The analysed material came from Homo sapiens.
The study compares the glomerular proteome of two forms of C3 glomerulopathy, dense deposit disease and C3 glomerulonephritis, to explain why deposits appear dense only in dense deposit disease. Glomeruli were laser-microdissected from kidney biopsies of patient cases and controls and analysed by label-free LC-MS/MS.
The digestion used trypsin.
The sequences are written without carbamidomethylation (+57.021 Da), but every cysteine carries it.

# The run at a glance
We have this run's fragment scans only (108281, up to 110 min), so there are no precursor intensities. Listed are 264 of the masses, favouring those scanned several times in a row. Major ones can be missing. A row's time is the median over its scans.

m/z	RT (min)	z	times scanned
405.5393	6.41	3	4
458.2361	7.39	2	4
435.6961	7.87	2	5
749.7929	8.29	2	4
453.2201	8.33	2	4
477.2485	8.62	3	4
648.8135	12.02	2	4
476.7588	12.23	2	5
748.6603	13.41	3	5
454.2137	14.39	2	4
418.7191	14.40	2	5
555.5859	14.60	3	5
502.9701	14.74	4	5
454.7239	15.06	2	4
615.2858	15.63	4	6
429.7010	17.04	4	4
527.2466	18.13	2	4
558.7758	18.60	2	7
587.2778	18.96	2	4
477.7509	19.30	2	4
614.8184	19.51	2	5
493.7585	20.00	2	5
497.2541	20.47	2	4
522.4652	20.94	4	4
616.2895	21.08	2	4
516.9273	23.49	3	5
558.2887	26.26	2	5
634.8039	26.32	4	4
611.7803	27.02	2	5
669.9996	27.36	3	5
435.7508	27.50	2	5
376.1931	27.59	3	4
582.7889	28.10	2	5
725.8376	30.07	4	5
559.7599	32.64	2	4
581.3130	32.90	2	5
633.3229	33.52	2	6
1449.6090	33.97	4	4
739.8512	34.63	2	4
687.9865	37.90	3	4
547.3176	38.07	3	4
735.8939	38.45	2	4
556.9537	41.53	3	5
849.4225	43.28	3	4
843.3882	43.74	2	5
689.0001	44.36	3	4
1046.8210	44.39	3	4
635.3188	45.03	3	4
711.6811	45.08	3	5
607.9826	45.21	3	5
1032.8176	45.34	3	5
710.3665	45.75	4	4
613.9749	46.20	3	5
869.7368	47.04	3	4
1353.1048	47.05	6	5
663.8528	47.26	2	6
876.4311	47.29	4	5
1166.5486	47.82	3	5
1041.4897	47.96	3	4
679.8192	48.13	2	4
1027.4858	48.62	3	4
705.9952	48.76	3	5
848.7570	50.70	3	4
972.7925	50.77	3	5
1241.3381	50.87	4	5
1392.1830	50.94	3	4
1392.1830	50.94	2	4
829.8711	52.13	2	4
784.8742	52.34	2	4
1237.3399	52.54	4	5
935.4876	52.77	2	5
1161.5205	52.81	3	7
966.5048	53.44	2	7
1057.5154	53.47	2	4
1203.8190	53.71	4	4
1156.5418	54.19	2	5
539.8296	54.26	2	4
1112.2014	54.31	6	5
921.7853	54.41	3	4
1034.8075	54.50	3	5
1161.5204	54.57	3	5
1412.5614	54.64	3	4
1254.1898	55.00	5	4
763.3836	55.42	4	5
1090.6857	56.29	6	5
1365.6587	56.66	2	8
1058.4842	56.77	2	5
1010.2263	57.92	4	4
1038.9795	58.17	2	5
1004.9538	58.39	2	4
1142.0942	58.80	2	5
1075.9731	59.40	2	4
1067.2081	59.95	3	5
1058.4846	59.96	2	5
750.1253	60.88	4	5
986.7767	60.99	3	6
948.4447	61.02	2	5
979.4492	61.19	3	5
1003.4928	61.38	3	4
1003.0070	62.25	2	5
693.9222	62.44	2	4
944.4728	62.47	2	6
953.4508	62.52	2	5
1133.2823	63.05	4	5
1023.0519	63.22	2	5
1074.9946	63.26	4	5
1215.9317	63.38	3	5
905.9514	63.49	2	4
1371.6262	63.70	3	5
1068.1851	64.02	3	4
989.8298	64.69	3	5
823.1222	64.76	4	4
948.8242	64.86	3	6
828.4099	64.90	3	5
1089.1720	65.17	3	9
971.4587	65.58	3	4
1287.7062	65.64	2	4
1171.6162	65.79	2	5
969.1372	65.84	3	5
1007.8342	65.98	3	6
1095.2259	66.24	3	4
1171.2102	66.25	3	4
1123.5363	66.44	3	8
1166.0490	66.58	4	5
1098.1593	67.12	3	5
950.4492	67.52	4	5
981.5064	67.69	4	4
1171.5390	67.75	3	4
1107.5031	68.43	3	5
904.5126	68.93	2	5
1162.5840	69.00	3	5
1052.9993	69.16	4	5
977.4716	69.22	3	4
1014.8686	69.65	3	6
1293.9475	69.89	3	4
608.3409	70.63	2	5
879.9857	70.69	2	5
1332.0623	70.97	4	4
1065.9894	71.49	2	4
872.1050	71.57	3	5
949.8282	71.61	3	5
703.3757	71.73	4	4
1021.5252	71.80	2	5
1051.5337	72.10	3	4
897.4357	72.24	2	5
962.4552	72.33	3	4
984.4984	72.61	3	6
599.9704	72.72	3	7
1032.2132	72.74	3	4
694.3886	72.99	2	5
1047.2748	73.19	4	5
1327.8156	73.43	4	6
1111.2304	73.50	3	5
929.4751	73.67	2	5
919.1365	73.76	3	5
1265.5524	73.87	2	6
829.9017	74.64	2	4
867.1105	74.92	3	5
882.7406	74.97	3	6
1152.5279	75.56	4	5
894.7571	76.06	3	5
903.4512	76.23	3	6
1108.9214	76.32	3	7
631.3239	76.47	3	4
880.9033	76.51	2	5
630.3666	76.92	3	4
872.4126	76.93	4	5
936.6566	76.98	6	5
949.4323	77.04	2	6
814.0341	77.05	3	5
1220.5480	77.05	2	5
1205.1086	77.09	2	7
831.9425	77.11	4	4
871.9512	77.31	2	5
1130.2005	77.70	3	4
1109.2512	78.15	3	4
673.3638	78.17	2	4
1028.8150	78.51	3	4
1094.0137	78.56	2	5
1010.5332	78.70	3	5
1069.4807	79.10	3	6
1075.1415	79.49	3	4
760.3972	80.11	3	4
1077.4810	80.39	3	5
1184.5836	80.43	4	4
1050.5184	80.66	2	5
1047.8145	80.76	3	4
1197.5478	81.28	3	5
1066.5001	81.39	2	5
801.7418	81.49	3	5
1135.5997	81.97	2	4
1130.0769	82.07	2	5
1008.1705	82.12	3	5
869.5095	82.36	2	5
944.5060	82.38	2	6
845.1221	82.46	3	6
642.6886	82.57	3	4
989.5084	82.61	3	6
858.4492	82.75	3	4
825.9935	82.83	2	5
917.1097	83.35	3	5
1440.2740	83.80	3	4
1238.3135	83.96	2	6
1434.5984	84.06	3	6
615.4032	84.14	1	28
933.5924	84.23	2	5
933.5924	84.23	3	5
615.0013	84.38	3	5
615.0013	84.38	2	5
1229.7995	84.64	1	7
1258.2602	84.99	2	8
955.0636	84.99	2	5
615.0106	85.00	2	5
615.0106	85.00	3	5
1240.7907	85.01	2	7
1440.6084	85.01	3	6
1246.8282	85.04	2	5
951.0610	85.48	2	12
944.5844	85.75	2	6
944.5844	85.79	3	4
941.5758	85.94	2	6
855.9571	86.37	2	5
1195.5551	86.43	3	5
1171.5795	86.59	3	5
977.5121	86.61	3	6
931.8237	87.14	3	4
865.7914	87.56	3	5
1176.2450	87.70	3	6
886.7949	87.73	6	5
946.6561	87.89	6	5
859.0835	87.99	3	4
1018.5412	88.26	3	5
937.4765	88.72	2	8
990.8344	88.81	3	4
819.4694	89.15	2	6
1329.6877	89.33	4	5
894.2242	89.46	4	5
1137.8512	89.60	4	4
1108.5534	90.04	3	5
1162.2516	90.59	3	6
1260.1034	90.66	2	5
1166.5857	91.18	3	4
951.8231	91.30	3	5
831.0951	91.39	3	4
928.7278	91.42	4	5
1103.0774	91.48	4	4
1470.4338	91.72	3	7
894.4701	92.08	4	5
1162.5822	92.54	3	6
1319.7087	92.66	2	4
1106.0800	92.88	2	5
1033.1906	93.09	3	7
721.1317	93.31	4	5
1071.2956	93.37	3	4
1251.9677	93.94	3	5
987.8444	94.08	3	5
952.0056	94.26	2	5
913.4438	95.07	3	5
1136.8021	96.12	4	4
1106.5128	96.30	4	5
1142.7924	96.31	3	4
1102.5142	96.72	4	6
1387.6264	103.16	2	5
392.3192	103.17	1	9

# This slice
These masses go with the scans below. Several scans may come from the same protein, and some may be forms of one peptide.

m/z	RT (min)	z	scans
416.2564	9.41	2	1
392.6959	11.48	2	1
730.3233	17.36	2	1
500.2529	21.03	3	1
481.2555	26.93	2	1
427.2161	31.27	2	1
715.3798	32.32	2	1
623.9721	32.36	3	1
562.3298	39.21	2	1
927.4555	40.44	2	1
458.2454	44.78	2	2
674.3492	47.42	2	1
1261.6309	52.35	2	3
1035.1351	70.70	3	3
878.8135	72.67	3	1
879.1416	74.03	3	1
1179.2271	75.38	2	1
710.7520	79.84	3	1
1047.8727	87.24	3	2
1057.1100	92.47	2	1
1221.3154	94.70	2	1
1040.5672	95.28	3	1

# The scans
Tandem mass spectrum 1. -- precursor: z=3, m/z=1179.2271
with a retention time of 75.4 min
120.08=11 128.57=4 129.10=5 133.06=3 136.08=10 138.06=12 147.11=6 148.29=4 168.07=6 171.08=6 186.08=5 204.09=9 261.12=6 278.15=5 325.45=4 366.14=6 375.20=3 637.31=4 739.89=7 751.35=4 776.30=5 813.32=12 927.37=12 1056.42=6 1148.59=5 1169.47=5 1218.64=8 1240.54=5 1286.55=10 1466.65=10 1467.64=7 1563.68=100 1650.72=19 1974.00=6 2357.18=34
Fragment assignments: y1 +K (147.11); y2 +M (278.15); y6 (813.32); y7 +N (927.37); y8 +E (1056.42); y10 +AL (1240.54); y12 +PE (1466.65); y13 +P (1563.68); y14 +S (1650.72); b4 (375.20); b12 (1218.64); b14 2+ +PY (739.89); b21 2+ (1148.59); y1-H2O (129.10); y2-NH3 (261.12); imm(F) (120.08); imm(Y) (136.08)
Best match: IGFGAFVDKPVSPYMYISPPEALENPCYDMK, 90%

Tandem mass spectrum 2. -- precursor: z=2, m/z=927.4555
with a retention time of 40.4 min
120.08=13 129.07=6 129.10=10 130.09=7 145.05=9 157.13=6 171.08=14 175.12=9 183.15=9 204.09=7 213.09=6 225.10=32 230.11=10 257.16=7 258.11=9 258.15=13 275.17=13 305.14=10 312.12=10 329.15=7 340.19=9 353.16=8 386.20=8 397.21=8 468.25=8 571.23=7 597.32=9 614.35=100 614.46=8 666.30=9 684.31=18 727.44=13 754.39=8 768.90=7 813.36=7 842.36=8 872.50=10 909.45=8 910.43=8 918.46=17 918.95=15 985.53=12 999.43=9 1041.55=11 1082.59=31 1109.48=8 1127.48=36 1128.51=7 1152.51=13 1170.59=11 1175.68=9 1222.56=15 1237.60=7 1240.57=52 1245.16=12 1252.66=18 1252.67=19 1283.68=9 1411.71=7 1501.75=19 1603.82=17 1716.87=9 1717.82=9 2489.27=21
Fragment assignments: y2 +QK (275.17); y5 +PLE (614.35); y6 +L (727.44); y9 +DAQ (1041.55); y10 +E (1170.59); y11 +I (1283.68); y13 +SM (1501.75); y15 +SQ (1716.87); b2 +HS (225.10); b3 +Q (353.16); b5 +SM (571.23); b6 +I (684.31); b7 +E (813.36); b9 +DA (999.43); b10 +Q (1127.48); b11 +L (1240.57); y1-H2O (129.10); y1-NH3 (130.09); y2-H2O (257.16); y2-NH3 (258.15); y3-H2O (386.20); y5-NH3 (597.32); b6-H2O (666.30); b10-H2O (1109.48); b11-H2O (1222.56); parent-H2O 2+ (918.46); parent-NH3 2+ (918.95); internal EQ-CO (230.11); internal EQ (258.11); internal PLE (340.19); internal PLEQ (468.25)
Best match: HSQSMIEDAQLPLEQK, 99%

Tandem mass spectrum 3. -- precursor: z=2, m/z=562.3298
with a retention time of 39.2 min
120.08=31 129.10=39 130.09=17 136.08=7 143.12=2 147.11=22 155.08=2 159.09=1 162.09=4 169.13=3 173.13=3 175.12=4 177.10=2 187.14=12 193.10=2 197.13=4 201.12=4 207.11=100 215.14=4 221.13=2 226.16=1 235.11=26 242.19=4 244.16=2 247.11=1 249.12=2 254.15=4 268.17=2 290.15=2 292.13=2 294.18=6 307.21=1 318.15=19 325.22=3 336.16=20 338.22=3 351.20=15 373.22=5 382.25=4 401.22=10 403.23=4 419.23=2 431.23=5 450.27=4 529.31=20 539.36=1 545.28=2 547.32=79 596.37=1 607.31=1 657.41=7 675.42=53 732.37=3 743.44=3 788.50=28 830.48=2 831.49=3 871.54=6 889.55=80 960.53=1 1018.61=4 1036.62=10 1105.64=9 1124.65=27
Fragment assignments: y1 +K (147.11); y2 +F (294.18); y3 +G (351.20); y4 +V (450.27); y5 +P (547.32); y6 +K (675.42); y6 2+ (338.22); y7 +I (788.50); y8 +T (889.55); y9 +F (1036.62); b2 +SF (235.11); b3 +T (336.16); b8 (830.48); y1-H2O (129.10); y1-NH3 (130.09); y8-H2O (871.54); y9-H2O (1018.61); b3-H2O (318.15); b4-H2O (431.23); a2 (207.11); internal PV-CO (169.13); internal TI-CO (187.14); internal PV (197.13); internal TI (215.14); internal FT-CO (221.13); internal KP (226.16); internal IK (242.19); internal FT (249.12); internal PVG (254.15); internal KPV (325.22); internal KPVG (382.25); internal PVGF (401.22); imm(F) (120.08)
Best match: SFTIKPVGFK, 99%

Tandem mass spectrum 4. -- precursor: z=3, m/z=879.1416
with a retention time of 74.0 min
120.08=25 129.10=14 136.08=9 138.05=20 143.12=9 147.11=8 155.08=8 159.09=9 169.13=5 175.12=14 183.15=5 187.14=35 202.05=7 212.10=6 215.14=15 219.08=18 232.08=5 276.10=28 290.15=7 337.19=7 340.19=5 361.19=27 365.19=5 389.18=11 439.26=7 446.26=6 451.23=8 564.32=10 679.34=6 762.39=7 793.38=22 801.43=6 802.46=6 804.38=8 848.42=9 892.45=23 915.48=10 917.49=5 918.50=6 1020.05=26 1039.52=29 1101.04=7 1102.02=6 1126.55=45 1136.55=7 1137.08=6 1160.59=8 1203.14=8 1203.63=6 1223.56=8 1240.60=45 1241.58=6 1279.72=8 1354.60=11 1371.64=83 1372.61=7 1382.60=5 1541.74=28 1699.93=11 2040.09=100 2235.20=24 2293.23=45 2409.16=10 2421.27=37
Fragment assignments: y1 +R (175.12); y6 (802.46); y7 +D (917.49); y9 +QN(+0.98) (1160.59); y14 (1699.93); y17 2+ +PLE (1020.05); y19 +PV (2235.20); y21 +EG (2421.27); b2 +TL (215.14); y11-NH3 (1371.64); b9-H2O (918.50); a2 (187.14); internal VPLE (439.26); imm(F) (120.08)
Best match: TLEGPVPLEVIVIDQN(+0.98)DNRPIFR, 55%; else TLEGPVPLEVIVIDQ(+0.98)NDNRPIFR, 25%
Same sequence; the site is what is uncertain.

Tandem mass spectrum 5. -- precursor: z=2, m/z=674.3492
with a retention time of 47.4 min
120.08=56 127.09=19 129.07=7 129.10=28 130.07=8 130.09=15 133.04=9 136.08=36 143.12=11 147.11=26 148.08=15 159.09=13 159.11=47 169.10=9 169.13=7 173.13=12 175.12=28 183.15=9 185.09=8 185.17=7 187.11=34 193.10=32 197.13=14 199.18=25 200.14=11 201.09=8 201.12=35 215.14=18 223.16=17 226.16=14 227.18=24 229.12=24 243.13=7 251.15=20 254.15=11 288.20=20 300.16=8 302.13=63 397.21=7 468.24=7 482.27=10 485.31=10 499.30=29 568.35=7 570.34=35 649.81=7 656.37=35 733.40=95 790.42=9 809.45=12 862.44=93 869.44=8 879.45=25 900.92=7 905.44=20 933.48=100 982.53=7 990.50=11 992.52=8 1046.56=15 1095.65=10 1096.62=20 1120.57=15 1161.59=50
Fragment assignments: y1 +R (175.12); y2 +L (288.20); y4 +PN (499.30); y5 +A (570.34); y6 +Y (733.40); y7 +E (862.44); y8 +A (933.48); y9 +L (1046.56); y10 +D (1161.59); b2 +SV (187.11); b3 +D (302.13); y4-NH3 (482.27); b2-H2O (169.10); b4-H2O (397.21); b5-H2O (468.24); a2 (159.11); internal AE (201.09); internal DL-CO (201.12); internal DL (229.12); internal DLA (300.16); imm(Y) (136.08)
Best match: SVDLAEYAPNLR, 99%

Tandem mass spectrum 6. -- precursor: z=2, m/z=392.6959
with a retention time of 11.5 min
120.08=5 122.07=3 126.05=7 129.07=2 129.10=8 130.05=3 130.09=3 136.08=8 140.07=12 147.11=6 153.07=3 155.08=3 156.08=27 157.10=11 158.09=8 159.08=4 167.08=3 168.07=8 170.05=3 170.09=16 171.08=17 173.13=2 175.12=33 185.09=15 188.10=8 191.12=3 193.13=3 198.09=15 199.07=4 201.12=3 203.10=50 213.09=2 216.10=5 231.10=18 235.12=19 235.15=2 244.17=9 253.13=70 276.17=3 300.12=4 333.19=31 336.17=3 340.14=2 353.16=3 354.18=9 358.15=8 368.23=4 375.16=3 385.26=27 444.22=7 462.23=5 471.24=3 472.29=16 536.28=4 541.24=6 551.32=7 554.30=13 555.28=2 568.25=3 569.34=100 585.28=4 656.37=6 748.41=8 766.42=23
Fragment assignments: y1 +H (156.08); y2 +P (253.13); y3 +T (354.18); y5 +SL (554.30); b2 +TE (231.10); y2-H2O (235.12); y3-H2O (336.17); y5-H2O (536.28); b2-H2O (213.09); b3-H2O (300.12); a2 (203.10)
Best match: TESLTPH, 90%

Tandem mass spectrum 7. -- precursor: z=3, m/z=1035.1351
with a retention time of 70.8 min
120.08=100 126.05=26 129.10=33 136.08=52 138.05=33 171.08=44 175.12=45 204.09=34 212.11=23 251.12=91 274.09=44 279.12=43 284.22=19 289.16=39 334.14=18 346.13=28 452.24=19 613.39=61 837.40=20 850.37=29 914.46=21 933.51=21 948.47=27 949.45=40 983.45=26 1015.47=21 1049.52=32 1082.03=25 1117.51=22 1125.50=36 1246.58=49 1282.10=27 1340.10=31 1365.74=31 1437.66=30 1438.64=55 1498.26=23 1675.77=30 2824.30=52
Fragment assignments: y1 +R (175.12); y2 +N (289.16); y7 (850.37); y8 +V (949.45); y13 (1438.64); y20 2+ (1125.50); y22 2+ +EL (1246.58); y23 2+ +A (1282.10); b2 +MF (279.12); a2 (251.12); imm(F) (120.08)
Best match: MFFDAELSQMQTHVSDTSVVLSMDN(+0.98)NR, 80%; else MFFDAELSQMQTHVSDTSVVLSMDNN(+0.98)R, 5%
Same sequence; the site is what is uncertain.

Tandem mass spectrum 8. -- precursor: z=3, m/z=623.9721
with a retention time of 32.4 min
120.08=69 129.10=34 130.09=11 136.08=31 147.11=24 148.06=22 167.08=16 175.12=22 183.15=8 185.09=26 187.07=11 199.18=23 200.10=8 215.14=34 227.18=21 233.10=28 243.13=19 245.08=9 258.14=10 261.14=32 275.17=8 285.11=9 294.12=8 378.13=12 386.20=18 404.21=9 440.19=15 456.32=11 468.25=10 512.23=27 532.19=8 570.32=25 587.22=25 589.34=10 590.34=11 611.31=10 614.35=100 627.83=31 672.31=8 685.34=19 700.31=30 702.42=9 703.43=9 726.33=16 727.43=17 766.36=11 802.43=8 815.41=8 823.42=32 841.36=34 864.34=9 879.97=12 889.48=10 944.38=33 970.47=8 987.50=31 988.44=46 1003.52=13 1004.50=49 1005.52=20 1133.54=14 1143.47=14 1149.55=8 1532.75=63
Compared with scan 2, this peptide measures about 16.00 Da heavier. Shared peaks include that scan's y2, y5 and y6. Shifted by that mass: that scan's b5 to 587.22, b6 to 700.31, b10 to 1143.47.
Fragment assignments: y1 +K (147.11); y2 +Q (275.17); y3 +E (404.21); y5 +PL (614.35); y6 +L (727.43); b4 (440.19); b5 +M(+15.99) (587.22); b5 2+ (294.12); b6 +I (700.31); b8 +ED (944.38); b10 +AQ (1143.47); y1-H2O (129.10); y1-NH3 (130.09); y2-NH3 (258.14); y3-H2O (386.20); b5-H2O 2+ (285.11); internal PLEQ (468.25)
Best match: HSQSM(+15.99)IEDAQLPLEQK, 99%

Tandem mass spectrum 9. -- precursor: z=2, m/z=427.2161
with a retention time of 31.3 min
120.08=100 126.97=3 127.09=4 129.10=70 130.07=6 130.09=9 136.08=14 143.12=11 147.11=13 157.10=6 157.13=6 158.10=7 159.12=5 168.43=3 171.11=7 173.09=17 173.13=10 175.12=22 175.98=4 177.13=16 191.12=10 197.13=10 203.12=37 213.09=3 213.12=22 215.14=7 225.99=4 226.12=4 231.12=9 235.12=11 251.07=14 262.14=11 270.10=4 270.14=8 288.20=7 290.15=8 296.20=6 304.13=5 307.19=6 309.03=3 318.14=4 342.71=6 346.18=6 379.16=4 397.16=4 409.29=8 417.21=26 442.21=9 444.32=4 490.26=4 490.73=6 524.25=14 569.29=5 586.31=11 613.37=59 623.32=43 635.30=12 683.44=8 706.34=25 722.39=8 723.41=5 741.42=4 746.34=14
Fragment assignments: y1 +R (175.12); y2 +N(+0.98) (290.15); y4 +SF (524.25); y5 +V (623.32); y6 +V (722.39); b2 +MV (231.12); b4 +VS (417.21); a2 (203.12); imm(F) (120.08)
Best match: MVVSFN(+0.98)R, 99%

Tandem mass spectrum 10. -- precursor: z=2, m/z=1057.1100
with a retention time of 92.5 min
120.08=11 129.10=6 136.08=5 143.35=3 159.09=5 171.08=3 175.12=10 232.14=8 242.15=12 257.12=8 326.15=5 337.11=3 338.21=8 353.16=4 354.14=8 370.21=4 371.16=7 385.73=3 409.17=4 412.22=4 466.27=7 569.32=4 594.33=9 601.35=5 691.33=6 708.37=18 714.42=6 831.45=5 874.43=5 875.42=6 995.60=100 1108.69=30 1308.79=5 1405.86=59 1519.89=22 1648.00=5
Fragment assignments: y1 +R (175.12); y2 +G (232.14); y5 +QQI (601.35); y6 +L (714.42); y9 +PAL (995.60); y10 +L (1108.69); y12 +SL (1308.79); y13 +P (1405.86); y14 +N (1519.89); b3 +(-17.03)-QII (338.21); b4 +Q (466.27); b5 +Q (594.33); b6 +N (708.37); b6-NH3 (691.33); b8-H2O (874.43); b8-NH3 (875.42); internal IQ (242.15); internal IQQ (370.21)
Best match: (-17.03)-QIIQQNPSLLPALLQQIGR, 99%

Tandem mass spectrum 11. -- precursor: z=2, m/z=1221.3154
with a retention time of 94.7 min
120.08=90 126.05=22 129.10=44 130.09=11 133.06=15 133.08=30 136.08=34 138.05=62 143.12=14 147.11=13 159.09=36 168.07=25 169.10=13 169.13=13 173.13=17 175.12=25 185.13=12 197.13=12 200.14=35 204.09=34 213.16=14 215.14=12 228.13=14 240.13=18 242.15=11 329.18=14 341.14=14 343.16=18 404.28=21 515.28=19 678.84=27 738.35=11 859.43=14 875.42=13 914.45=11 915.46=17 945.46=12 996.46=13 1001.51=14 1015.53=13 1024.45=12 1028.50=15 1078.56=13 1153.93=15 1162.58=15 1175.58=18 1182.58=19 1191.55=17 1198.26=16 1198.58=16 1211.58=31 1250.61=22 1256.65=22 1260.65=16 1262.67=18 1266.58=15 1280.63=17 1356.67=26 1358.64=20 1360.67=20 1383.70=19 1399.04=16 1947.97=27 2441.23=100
Fragment assignments: -
Best match: unassigned

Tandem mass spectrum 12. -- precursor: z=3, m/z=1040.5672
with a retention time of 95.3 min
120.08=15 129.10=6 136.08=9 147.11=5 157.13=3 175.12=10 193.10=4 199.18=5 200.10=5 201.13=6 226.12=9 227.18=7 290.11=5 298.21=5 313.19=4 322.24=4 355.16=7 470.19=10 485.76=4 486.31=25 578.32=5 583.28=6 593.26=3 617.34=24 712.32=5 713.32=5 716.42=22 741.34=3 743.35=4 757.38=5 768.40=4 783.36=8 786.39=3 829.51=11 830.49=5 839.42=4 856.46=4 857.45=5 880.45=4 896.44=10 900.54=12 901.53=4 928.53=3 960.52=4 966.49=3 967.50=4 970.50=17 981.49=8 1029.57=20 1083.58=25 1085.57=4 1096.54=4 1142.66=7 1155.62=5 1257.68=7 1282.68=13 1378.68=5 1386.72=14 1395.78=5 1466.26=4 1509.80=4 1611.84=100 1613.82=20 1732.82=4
Fragment assignments: y1 +R (175.12); y4 +PTL (486.31); y5 +M (617.34); y6 +V (716.42); y7 +L (829.51); y8 +A (900.54); y9 +E (1029.57); y10 +L (1142.66); y11 +D (1257.68); y12 +E (1386.72); y14 +PQ (1611.84); b2 +LL (227.18); b3 +A (298.21); b7 (757.38); b8 +V (856.46); b9 +N (970.50); b10 +I (1083.58); b12 +AQ (1282.68); b13 +L (1395.78); a2 (199.18); internal AQ (200.10); internal PQ (226.12); internal PQE (355.16); internal PQED (470.19); internal PQEDL (583.28); internal PQEDLE (712.32)
Best match: LLAVEACVNIAQLLPQEDLEALVMPTLR, 99%

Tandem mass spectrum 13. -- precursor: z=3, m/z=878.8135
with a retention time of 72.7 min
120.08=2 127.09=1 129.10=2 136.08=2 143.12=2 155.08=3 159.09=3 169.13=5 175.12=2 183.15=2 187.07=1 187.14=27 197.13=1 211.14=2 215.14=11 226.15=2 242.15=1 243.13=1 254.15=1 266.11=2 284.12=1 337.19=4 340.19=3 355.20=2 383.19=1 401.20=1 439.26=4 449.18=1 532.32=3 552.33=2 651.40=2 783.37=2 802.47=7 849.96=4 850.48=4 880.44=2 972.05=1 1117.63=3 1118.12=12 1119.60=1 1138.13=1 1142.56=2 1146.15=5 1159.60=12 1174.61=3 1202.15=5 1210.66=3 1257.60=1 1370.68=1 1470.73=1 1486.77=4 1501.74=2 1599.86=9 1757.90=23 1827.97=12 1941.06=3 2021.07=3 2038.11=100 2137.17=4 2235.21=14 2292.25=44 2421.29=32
Fragment assignments: y1 +R (175.12); y4 +PIF (532.32); y6 +NR (802.47); y9 +QND (1159.60); y12 +VID (1486.77); y13 +I (1599.86); y14 2+ +V (849.96); y15 +E (1827.97); y16 +L (1941.06); y17 +P (2038.11); y18 +V (2137.17); y19 2+ +P (1117.63); y21 2+ +EG (1210.66); b2 +TL (215.14); b4 +EG (401.20); y9-NH3 (1142.56); y10-NH3 (1257.60); y11-NH3 (1370.68); y17-NH3 (2021.07); y21-NH3 2+ (1202.15); b2-H2O (197.13); b4-H2O (383.19); a2 (187.14); internal GP-CO (127.09); internal GP (155.08); internal PL-CO (183.15); internal EG (187.07); internal PL (211.14); internal LE (243.13); internal GPV (254.15); internal EGP-H2O (266.11); internal EGP (284.12); internal PLE (340.19); internal VPLE (439.26); internal PLEVIV (651.40); imm(F) (120.08)
Best match: TLEGPVPLEVIVIDQNDNRPIFR, 99%

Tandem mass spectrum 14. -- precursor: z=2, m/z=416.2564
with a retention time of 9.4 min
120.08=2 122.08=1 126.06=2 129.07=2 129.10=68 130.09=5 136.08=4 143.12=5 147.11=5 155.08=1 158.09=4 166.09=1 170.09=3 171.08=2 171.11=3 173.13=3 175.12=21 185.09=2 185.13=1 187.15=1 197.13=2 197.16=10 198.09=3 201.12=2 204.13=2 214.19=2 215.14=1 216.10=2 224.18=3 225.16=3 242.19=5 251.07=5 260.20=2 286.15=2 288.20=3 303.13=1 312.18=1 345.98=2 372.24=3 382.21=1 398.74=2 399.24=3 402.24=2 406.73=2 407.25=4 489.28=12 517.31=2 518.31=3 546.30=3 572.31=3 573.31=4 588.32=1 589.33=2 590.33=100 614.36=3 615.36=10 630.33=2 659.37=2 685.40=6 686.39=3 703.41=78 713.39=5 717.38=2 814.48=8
Fragment assignments: y1 +R (175.12); y2 +L (288.20); y3 +N (402.24); y4 +S (489.28); y5 +T (590.33); y6 +L (703.41); b2 +KL (242.19); y1-NH3 (158.09); y5-H2O (572.31); y6-H2O (685.40); b2-H2O (224.18); b2-NH3 (225.16); a2 (214.19); parent-H2O 2+ (407.25); internal LT-CO (187.15); internal LT-H2O (197.13); internal LT (215.14); internal TSN (303.13)
Best match: KLTSNLR, 99%

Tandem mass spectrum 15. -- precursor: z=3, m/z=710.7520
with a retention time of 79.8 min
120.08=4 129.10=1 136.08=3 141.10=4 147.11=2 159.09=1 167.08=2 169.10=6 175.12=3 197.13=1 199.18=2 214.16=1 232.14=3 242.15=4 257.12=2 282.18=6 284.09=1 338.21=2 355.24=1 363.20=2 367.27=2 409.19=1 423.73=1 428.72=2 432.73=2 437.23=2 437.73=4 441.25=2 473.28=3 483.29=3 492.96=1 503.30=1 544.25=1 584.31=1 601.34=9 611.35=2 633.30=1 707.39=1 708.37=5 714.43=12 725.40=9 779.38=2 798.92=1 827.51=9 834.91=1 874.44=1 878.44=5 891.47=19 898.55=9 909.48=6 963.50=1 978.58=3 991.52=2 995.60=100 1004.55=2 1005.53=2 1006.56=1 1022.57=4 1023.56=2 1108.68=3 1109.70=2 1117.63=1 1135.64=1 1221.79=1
Relative to scan 10, the neutral mass is about 17.03 Da heavier. Recurring here: that scan's y1, y2, y5, y6, y9 and y10. Moved by the same mass: that scan's b3 to 355.24, b4 to 483.29, b5 to 611.35, b6 to 725.40.
Fragment assignments: y1 +R (175.12); y2 +G (232.14); y4 +QI (473.28); y5 +Q (601.34); y6 +L (714.43); y7 +L (827.51); y8 +A (898.55); y9 +P (995.60); y10 +L (1108.68); b2 +QI (242.15); b3 +I (355.24); b4 +Q (483.29); b5 +Q (611.35); b6 +N (725.40); b8 +PS (909.48); b9 +L (1022.57); b10 +L (1135.64); y5-NH3 (584.31); y9-NH3 (978.58); b3-NH3 (338.21); b6-H2O (707.39); b6-NH3 (708.37); b8-H2O (891.47); b9-H2O (1004.55); b9-NH3 (1005.53); b10-H2O (1117.63); a2 (214.16); internal PA-CO (141.10); internal PA (169.10); internal QQ (257.12); internal LPA (282.18)
Best match: QIIQQNPSLLPALLQQIGR, 99%

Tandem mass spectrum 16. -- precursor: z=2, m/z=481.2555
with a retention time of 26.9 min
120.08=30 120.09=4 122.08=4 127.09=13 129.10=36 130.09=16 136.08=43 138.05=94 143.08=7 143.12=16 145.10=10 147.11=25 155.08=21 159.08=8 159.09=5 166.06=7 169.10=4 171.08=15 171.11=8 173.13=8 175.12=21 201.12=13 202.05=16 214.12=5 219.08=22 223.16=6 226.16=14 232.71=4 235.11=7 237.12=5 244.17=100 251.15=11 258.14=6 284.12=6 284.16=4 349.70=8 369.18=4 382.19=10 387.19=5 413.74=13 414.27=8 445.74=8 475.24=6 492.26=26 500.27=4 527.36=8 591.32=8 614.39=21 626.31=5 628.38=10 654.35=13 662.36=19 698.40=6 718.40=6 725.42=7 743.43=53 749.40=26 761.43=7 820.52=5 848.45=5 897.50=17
Fragment assignments: y1 +K (147.11); y2 +P (244.17); y4 +GL (414.27); y5 +I (527.36); y6 +S (614.39); y7 +E (743.43); y8 2+ +M(+15.99) (445.74); b2 +AM(+15.99) (219.08); y1-H2O (129.10); y1-NH3 (130.09); y2-H2O (226.16); y7-H2O (725.42); y8-CH4SO 2+ (413.74); b2-CH4SO (155.08); b3-CH4SO (284.12); b7-CH4SO (654.35); internal SIG (258.14); internal ESIG (387.19)
Best match: AM(+15.99)ESIGLPK, 99%

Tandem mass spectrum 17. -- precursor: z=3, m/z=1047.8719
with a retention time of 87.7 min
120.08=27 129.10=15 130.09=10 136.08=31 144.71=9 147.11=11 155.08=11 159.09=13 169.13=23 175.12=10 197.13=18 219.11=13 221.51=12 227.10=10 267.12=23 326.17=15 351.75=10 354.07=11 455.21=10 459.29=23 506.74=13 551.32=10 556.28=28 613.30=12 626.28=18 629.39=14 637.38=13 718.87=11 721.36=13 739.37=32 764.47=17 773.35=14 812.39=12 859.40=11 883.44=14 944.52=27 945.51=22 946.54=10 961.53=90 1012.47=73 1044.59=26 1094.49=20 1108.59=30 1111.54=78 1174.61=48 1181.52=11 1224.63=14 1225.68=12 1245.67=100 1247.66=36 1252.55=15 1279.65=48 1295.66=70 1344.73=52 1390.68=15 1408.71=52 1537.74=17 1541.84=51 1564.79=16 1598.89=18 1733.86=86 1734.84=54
Fragment assignments: y1 +R (175.12); y7 (961.53); y8 +F (1108.59); y10 +GN (1279.65); y11 +Q(+0.98) (1408.71); y12 +E (1537.74); y14 +PV (1733.86); b7 (812.39); b8 +A (883.44); b9 +E (1012.47); b9 2+ (506.74); b10 +V (1111.54); b10 2+ (556.28); b11 +I (1224.63); b12 +A (1295.66); internal PV-CO (169.13); internal PV (197.13); internal PVE (326.17); internal PVEQ(+0.98) (455.21); internal PVEQ(+0.98)GN (626.28); imm(F) (120.08); imm(Y) (136.08); imm(W) (159.09)
Best match: SVHPYEVAEVIALPVEQ(+0.98)GNFPYLQWVR, 98%

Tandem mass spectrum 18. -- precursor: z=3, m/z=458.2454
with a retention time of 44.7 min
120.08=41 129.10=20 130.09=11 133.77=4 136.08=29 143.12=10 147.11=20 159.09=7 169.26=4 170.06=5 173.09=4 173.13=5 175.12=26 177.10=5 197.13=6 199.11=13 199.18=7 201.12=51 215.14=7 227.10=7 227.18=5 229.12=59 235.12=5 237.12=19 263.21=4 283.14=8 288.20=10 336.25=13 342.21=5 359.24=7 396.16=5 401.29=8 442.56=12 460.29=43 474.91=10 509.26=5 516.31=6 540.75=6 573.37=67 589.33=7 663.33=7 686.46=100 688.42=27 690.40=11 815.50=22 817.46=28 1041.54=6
Fragment assignments: -
Best match: unknown

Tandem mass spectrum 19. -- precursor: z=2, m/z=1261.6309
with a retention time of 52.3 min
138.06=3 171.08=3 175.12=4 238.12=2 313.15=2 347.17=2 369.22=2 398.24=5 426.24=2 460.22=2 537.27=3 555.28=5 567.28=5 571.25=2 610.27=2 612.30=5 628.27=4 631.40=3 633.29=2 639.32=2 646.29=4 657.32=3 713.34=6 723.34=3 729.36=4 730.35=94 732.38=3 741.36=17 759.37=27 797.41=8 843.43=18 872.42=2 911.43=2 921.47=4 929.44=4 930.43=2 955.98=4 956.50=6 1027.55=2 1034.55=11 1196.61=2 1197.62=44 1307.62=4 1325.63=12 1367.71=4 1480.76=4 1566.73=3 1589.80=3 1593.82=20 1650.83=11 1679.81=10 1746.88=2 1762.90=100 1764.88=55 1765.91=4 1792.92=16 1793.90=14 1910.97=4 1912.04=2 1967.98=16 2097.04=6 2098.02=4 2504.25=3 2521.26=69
Fragment assignments: -
Best match: none found

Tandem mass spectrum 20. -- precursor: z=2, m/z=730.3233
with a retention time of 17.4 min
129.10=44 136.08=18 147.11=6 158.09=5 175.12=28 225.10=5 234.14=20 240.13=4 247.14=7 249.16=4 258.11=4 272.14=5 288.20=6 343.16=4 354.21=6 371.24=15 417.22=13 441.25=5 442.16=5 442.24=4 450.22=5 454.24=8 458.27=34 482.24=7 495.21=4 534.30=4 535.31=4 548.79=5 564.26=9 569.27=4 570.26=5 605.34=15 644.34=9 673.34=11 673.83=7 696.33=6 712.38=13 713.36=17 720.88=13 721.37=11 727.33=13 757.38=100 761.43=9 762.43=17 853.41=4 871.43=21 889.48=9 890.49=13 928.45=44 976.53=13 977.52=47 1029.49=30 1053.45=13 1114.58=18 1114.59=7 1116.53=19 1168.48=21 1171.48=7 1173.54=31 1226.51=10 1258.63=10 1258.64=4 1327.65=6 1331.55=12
Fragment assignments: y1 +K (147.11); y2 +S (234.14); y4 +TD (450.22); y5 +N (564.26); y6 +Y (727.33); y8 +YY (1053.45); y9 +D (1168.48); y10 +Y (1331.55); b4 (570.26); b9 (1226.51); y1-H2O (129.10); imm(Y) (136.08)
Best match: KYDYYYNTDSK, 99%
Likely co-fragmented peptide: LSGSHSQGVAYPVR/2 at m/z 729.38, with y1 (175.12); y3 (371.24); b5 (482.24); y4 (534.30); b6 (569.27); y5 (605.34); y7 (761.43); b9 (853.41); y9 (976.53)

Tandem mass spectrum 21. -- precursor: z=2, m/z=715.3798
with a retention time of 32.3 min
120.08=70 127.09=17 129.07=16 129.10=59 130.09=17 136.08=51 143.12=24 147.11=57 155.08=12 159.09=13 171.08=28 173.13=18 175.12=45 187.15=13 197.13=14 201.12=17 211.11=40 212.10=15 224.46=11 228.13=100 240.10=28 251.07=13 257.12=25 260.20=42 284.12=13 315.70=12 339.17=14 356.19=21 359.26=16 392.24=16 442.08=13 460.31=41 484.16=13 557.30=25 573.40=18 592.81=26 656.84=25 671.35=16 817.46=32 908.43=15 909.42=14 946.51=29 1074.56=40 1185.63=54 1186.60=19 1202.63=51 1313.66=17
Fragment assignments: y1 +K (147.11); y2 +L (260.20); y3 +V (359.26); y4 +T (460.31); y5 +I (573.40); y7 +DE (817.46); y8 +E (946.51); y9 +Q (1074.56); y10 +Q (1202.63); b2 +VQ (228.13); b3 +Q (356.19); y1-H2O (129.10); y1-NH3 (130.09); y10-H2O 2+ (592.81); y11-NH3 (1313.66); y11-H2O 2+ (656.84); b2-NH3 (211.11); b3-NH3 (339.17); internal TV-CO (173.13); internal TV (201.12); internal QQ (257.12)
Best match: VQQQEDEITVLK, 99%

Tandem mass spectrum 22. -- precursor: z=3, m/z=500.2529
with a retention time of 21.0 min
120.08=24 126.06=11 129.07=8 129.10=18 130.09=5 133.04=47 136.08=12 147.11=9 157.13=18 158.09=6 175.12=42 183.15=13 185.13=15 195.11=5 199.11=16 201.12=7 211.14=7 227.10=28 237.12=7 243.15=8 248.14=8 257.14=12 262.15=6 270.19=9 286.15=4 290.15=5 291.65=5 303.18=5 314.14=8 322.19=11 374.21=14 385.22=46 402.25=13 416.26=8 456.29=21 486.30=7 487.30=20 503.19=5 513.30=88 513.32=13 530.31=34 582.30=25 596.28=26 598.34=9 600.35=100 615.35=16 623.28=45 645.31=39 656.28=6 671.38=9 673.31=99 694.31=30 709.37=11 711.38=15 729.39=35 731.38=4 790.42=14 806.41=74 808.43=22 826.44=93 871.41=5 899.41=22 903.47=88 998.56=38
Fragment assignments: y1 +R (175.12); y2 +Q (303.18); y3 +L (416.26); y4 +P (513.32); y5 +S (600.35); y6 +E (729.39); y7 +P (826.44); b2 +RL (270.19); b3 +D (385.22); b4 2+ +Q (257.14); b5 +C (673.31); b7 +PE (899.41); y1-NH3 (158.09); y2-NH3 (286.15); y6-H2O (711.38); y7-H2O (808.43); b4-H2O 2+ (248.14); b5-NH3 (656.28); a5 (645.31); a7 (871.41); internal PES (314.14); imm(C(cam)) (133.04)
Best match: RLDQCPESPLQR, 99%

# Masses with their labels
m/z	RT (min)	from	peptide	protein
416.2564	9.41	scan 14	KLTSNLR	ITGB3 (or a close relative)
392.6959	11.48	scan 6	TESLTPH	SBSPON
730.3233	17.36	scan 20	KYDYYYNTDSK	IQGAP2
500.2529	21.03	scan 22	RLDQCPESPLQR	KPRP (or a close relative), a contaminant
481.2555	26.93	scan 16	AM(+15.99)ESIGLPK	IQGAP2
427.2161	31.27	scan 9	MVVSFN(+0.98)R	IQGAP2 (or a close relative)
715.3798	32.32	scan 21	VQQQEDEITVLK	EML4
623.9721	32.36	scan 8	HSQSM(+15.99)IEDAQLPLEQK	IQGAP2
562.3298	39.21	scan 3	SFTIKPVGFK	ITGB3
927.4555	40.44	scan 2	HSQSMIEDAQLPLEQK	IQGAP2
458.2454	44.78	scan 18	unknown	-
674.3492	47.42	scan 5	SVDLAEYAPNLR	PPFIBP1 (or a close relative)
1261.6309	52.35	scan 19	unknown	-
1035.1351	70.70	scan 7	MFFDAELSQMQTHVSDTSVVLSMDN(+0.98)NR (site uncertain)	KRT5 (or a close relative), a contaminant
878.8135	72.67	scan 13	TLEGPVPLEVIVIDQNDNRPIFR	CDH13
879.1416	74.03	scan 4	TLEGPVPLEVIVIDQN(+0.98)DNRPIFR (uncertain)	CDH13, if the peptide is right
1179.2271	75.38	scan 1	IGFGAFVDKPVSPYMYISPPEALENPCYDMK	ITGB3
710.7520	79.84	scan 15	QIIQQNPSLLPALLQQIGR	RAD23B
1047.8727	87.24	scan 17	SVHPYEVAEVIALPVEQ(+0.98)GNFPYLQWVR	CUTA
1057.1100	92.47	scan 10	(-17.03)-QIIQQNPSLLPALLQQIGR	RAD23B
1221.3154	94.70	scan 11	unknown	-
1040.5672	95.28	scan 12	LLAVEACVNIAQLLPQEDLEALVMPTLR	PPP2R1A

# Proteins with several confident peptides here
- Scans 1, 3 and 14: 3 peptides of Integrin beta-3 (ITGB3, P05106). These scans cover residues 170-207 and 439-448 of its 788 residues. 1 of the peptides could also come from a close relative.
- Scans 2, 8, 9, 16 and 20: 4 peptides of Ras GTPase-activating-like protein IQGAP2 (IQGAP2, Q13576). These scans cover residues 119-127, 608-618, 967-973 and 1355-1370 of its 1575 residues. 1 of the peptides could also come from a close relative.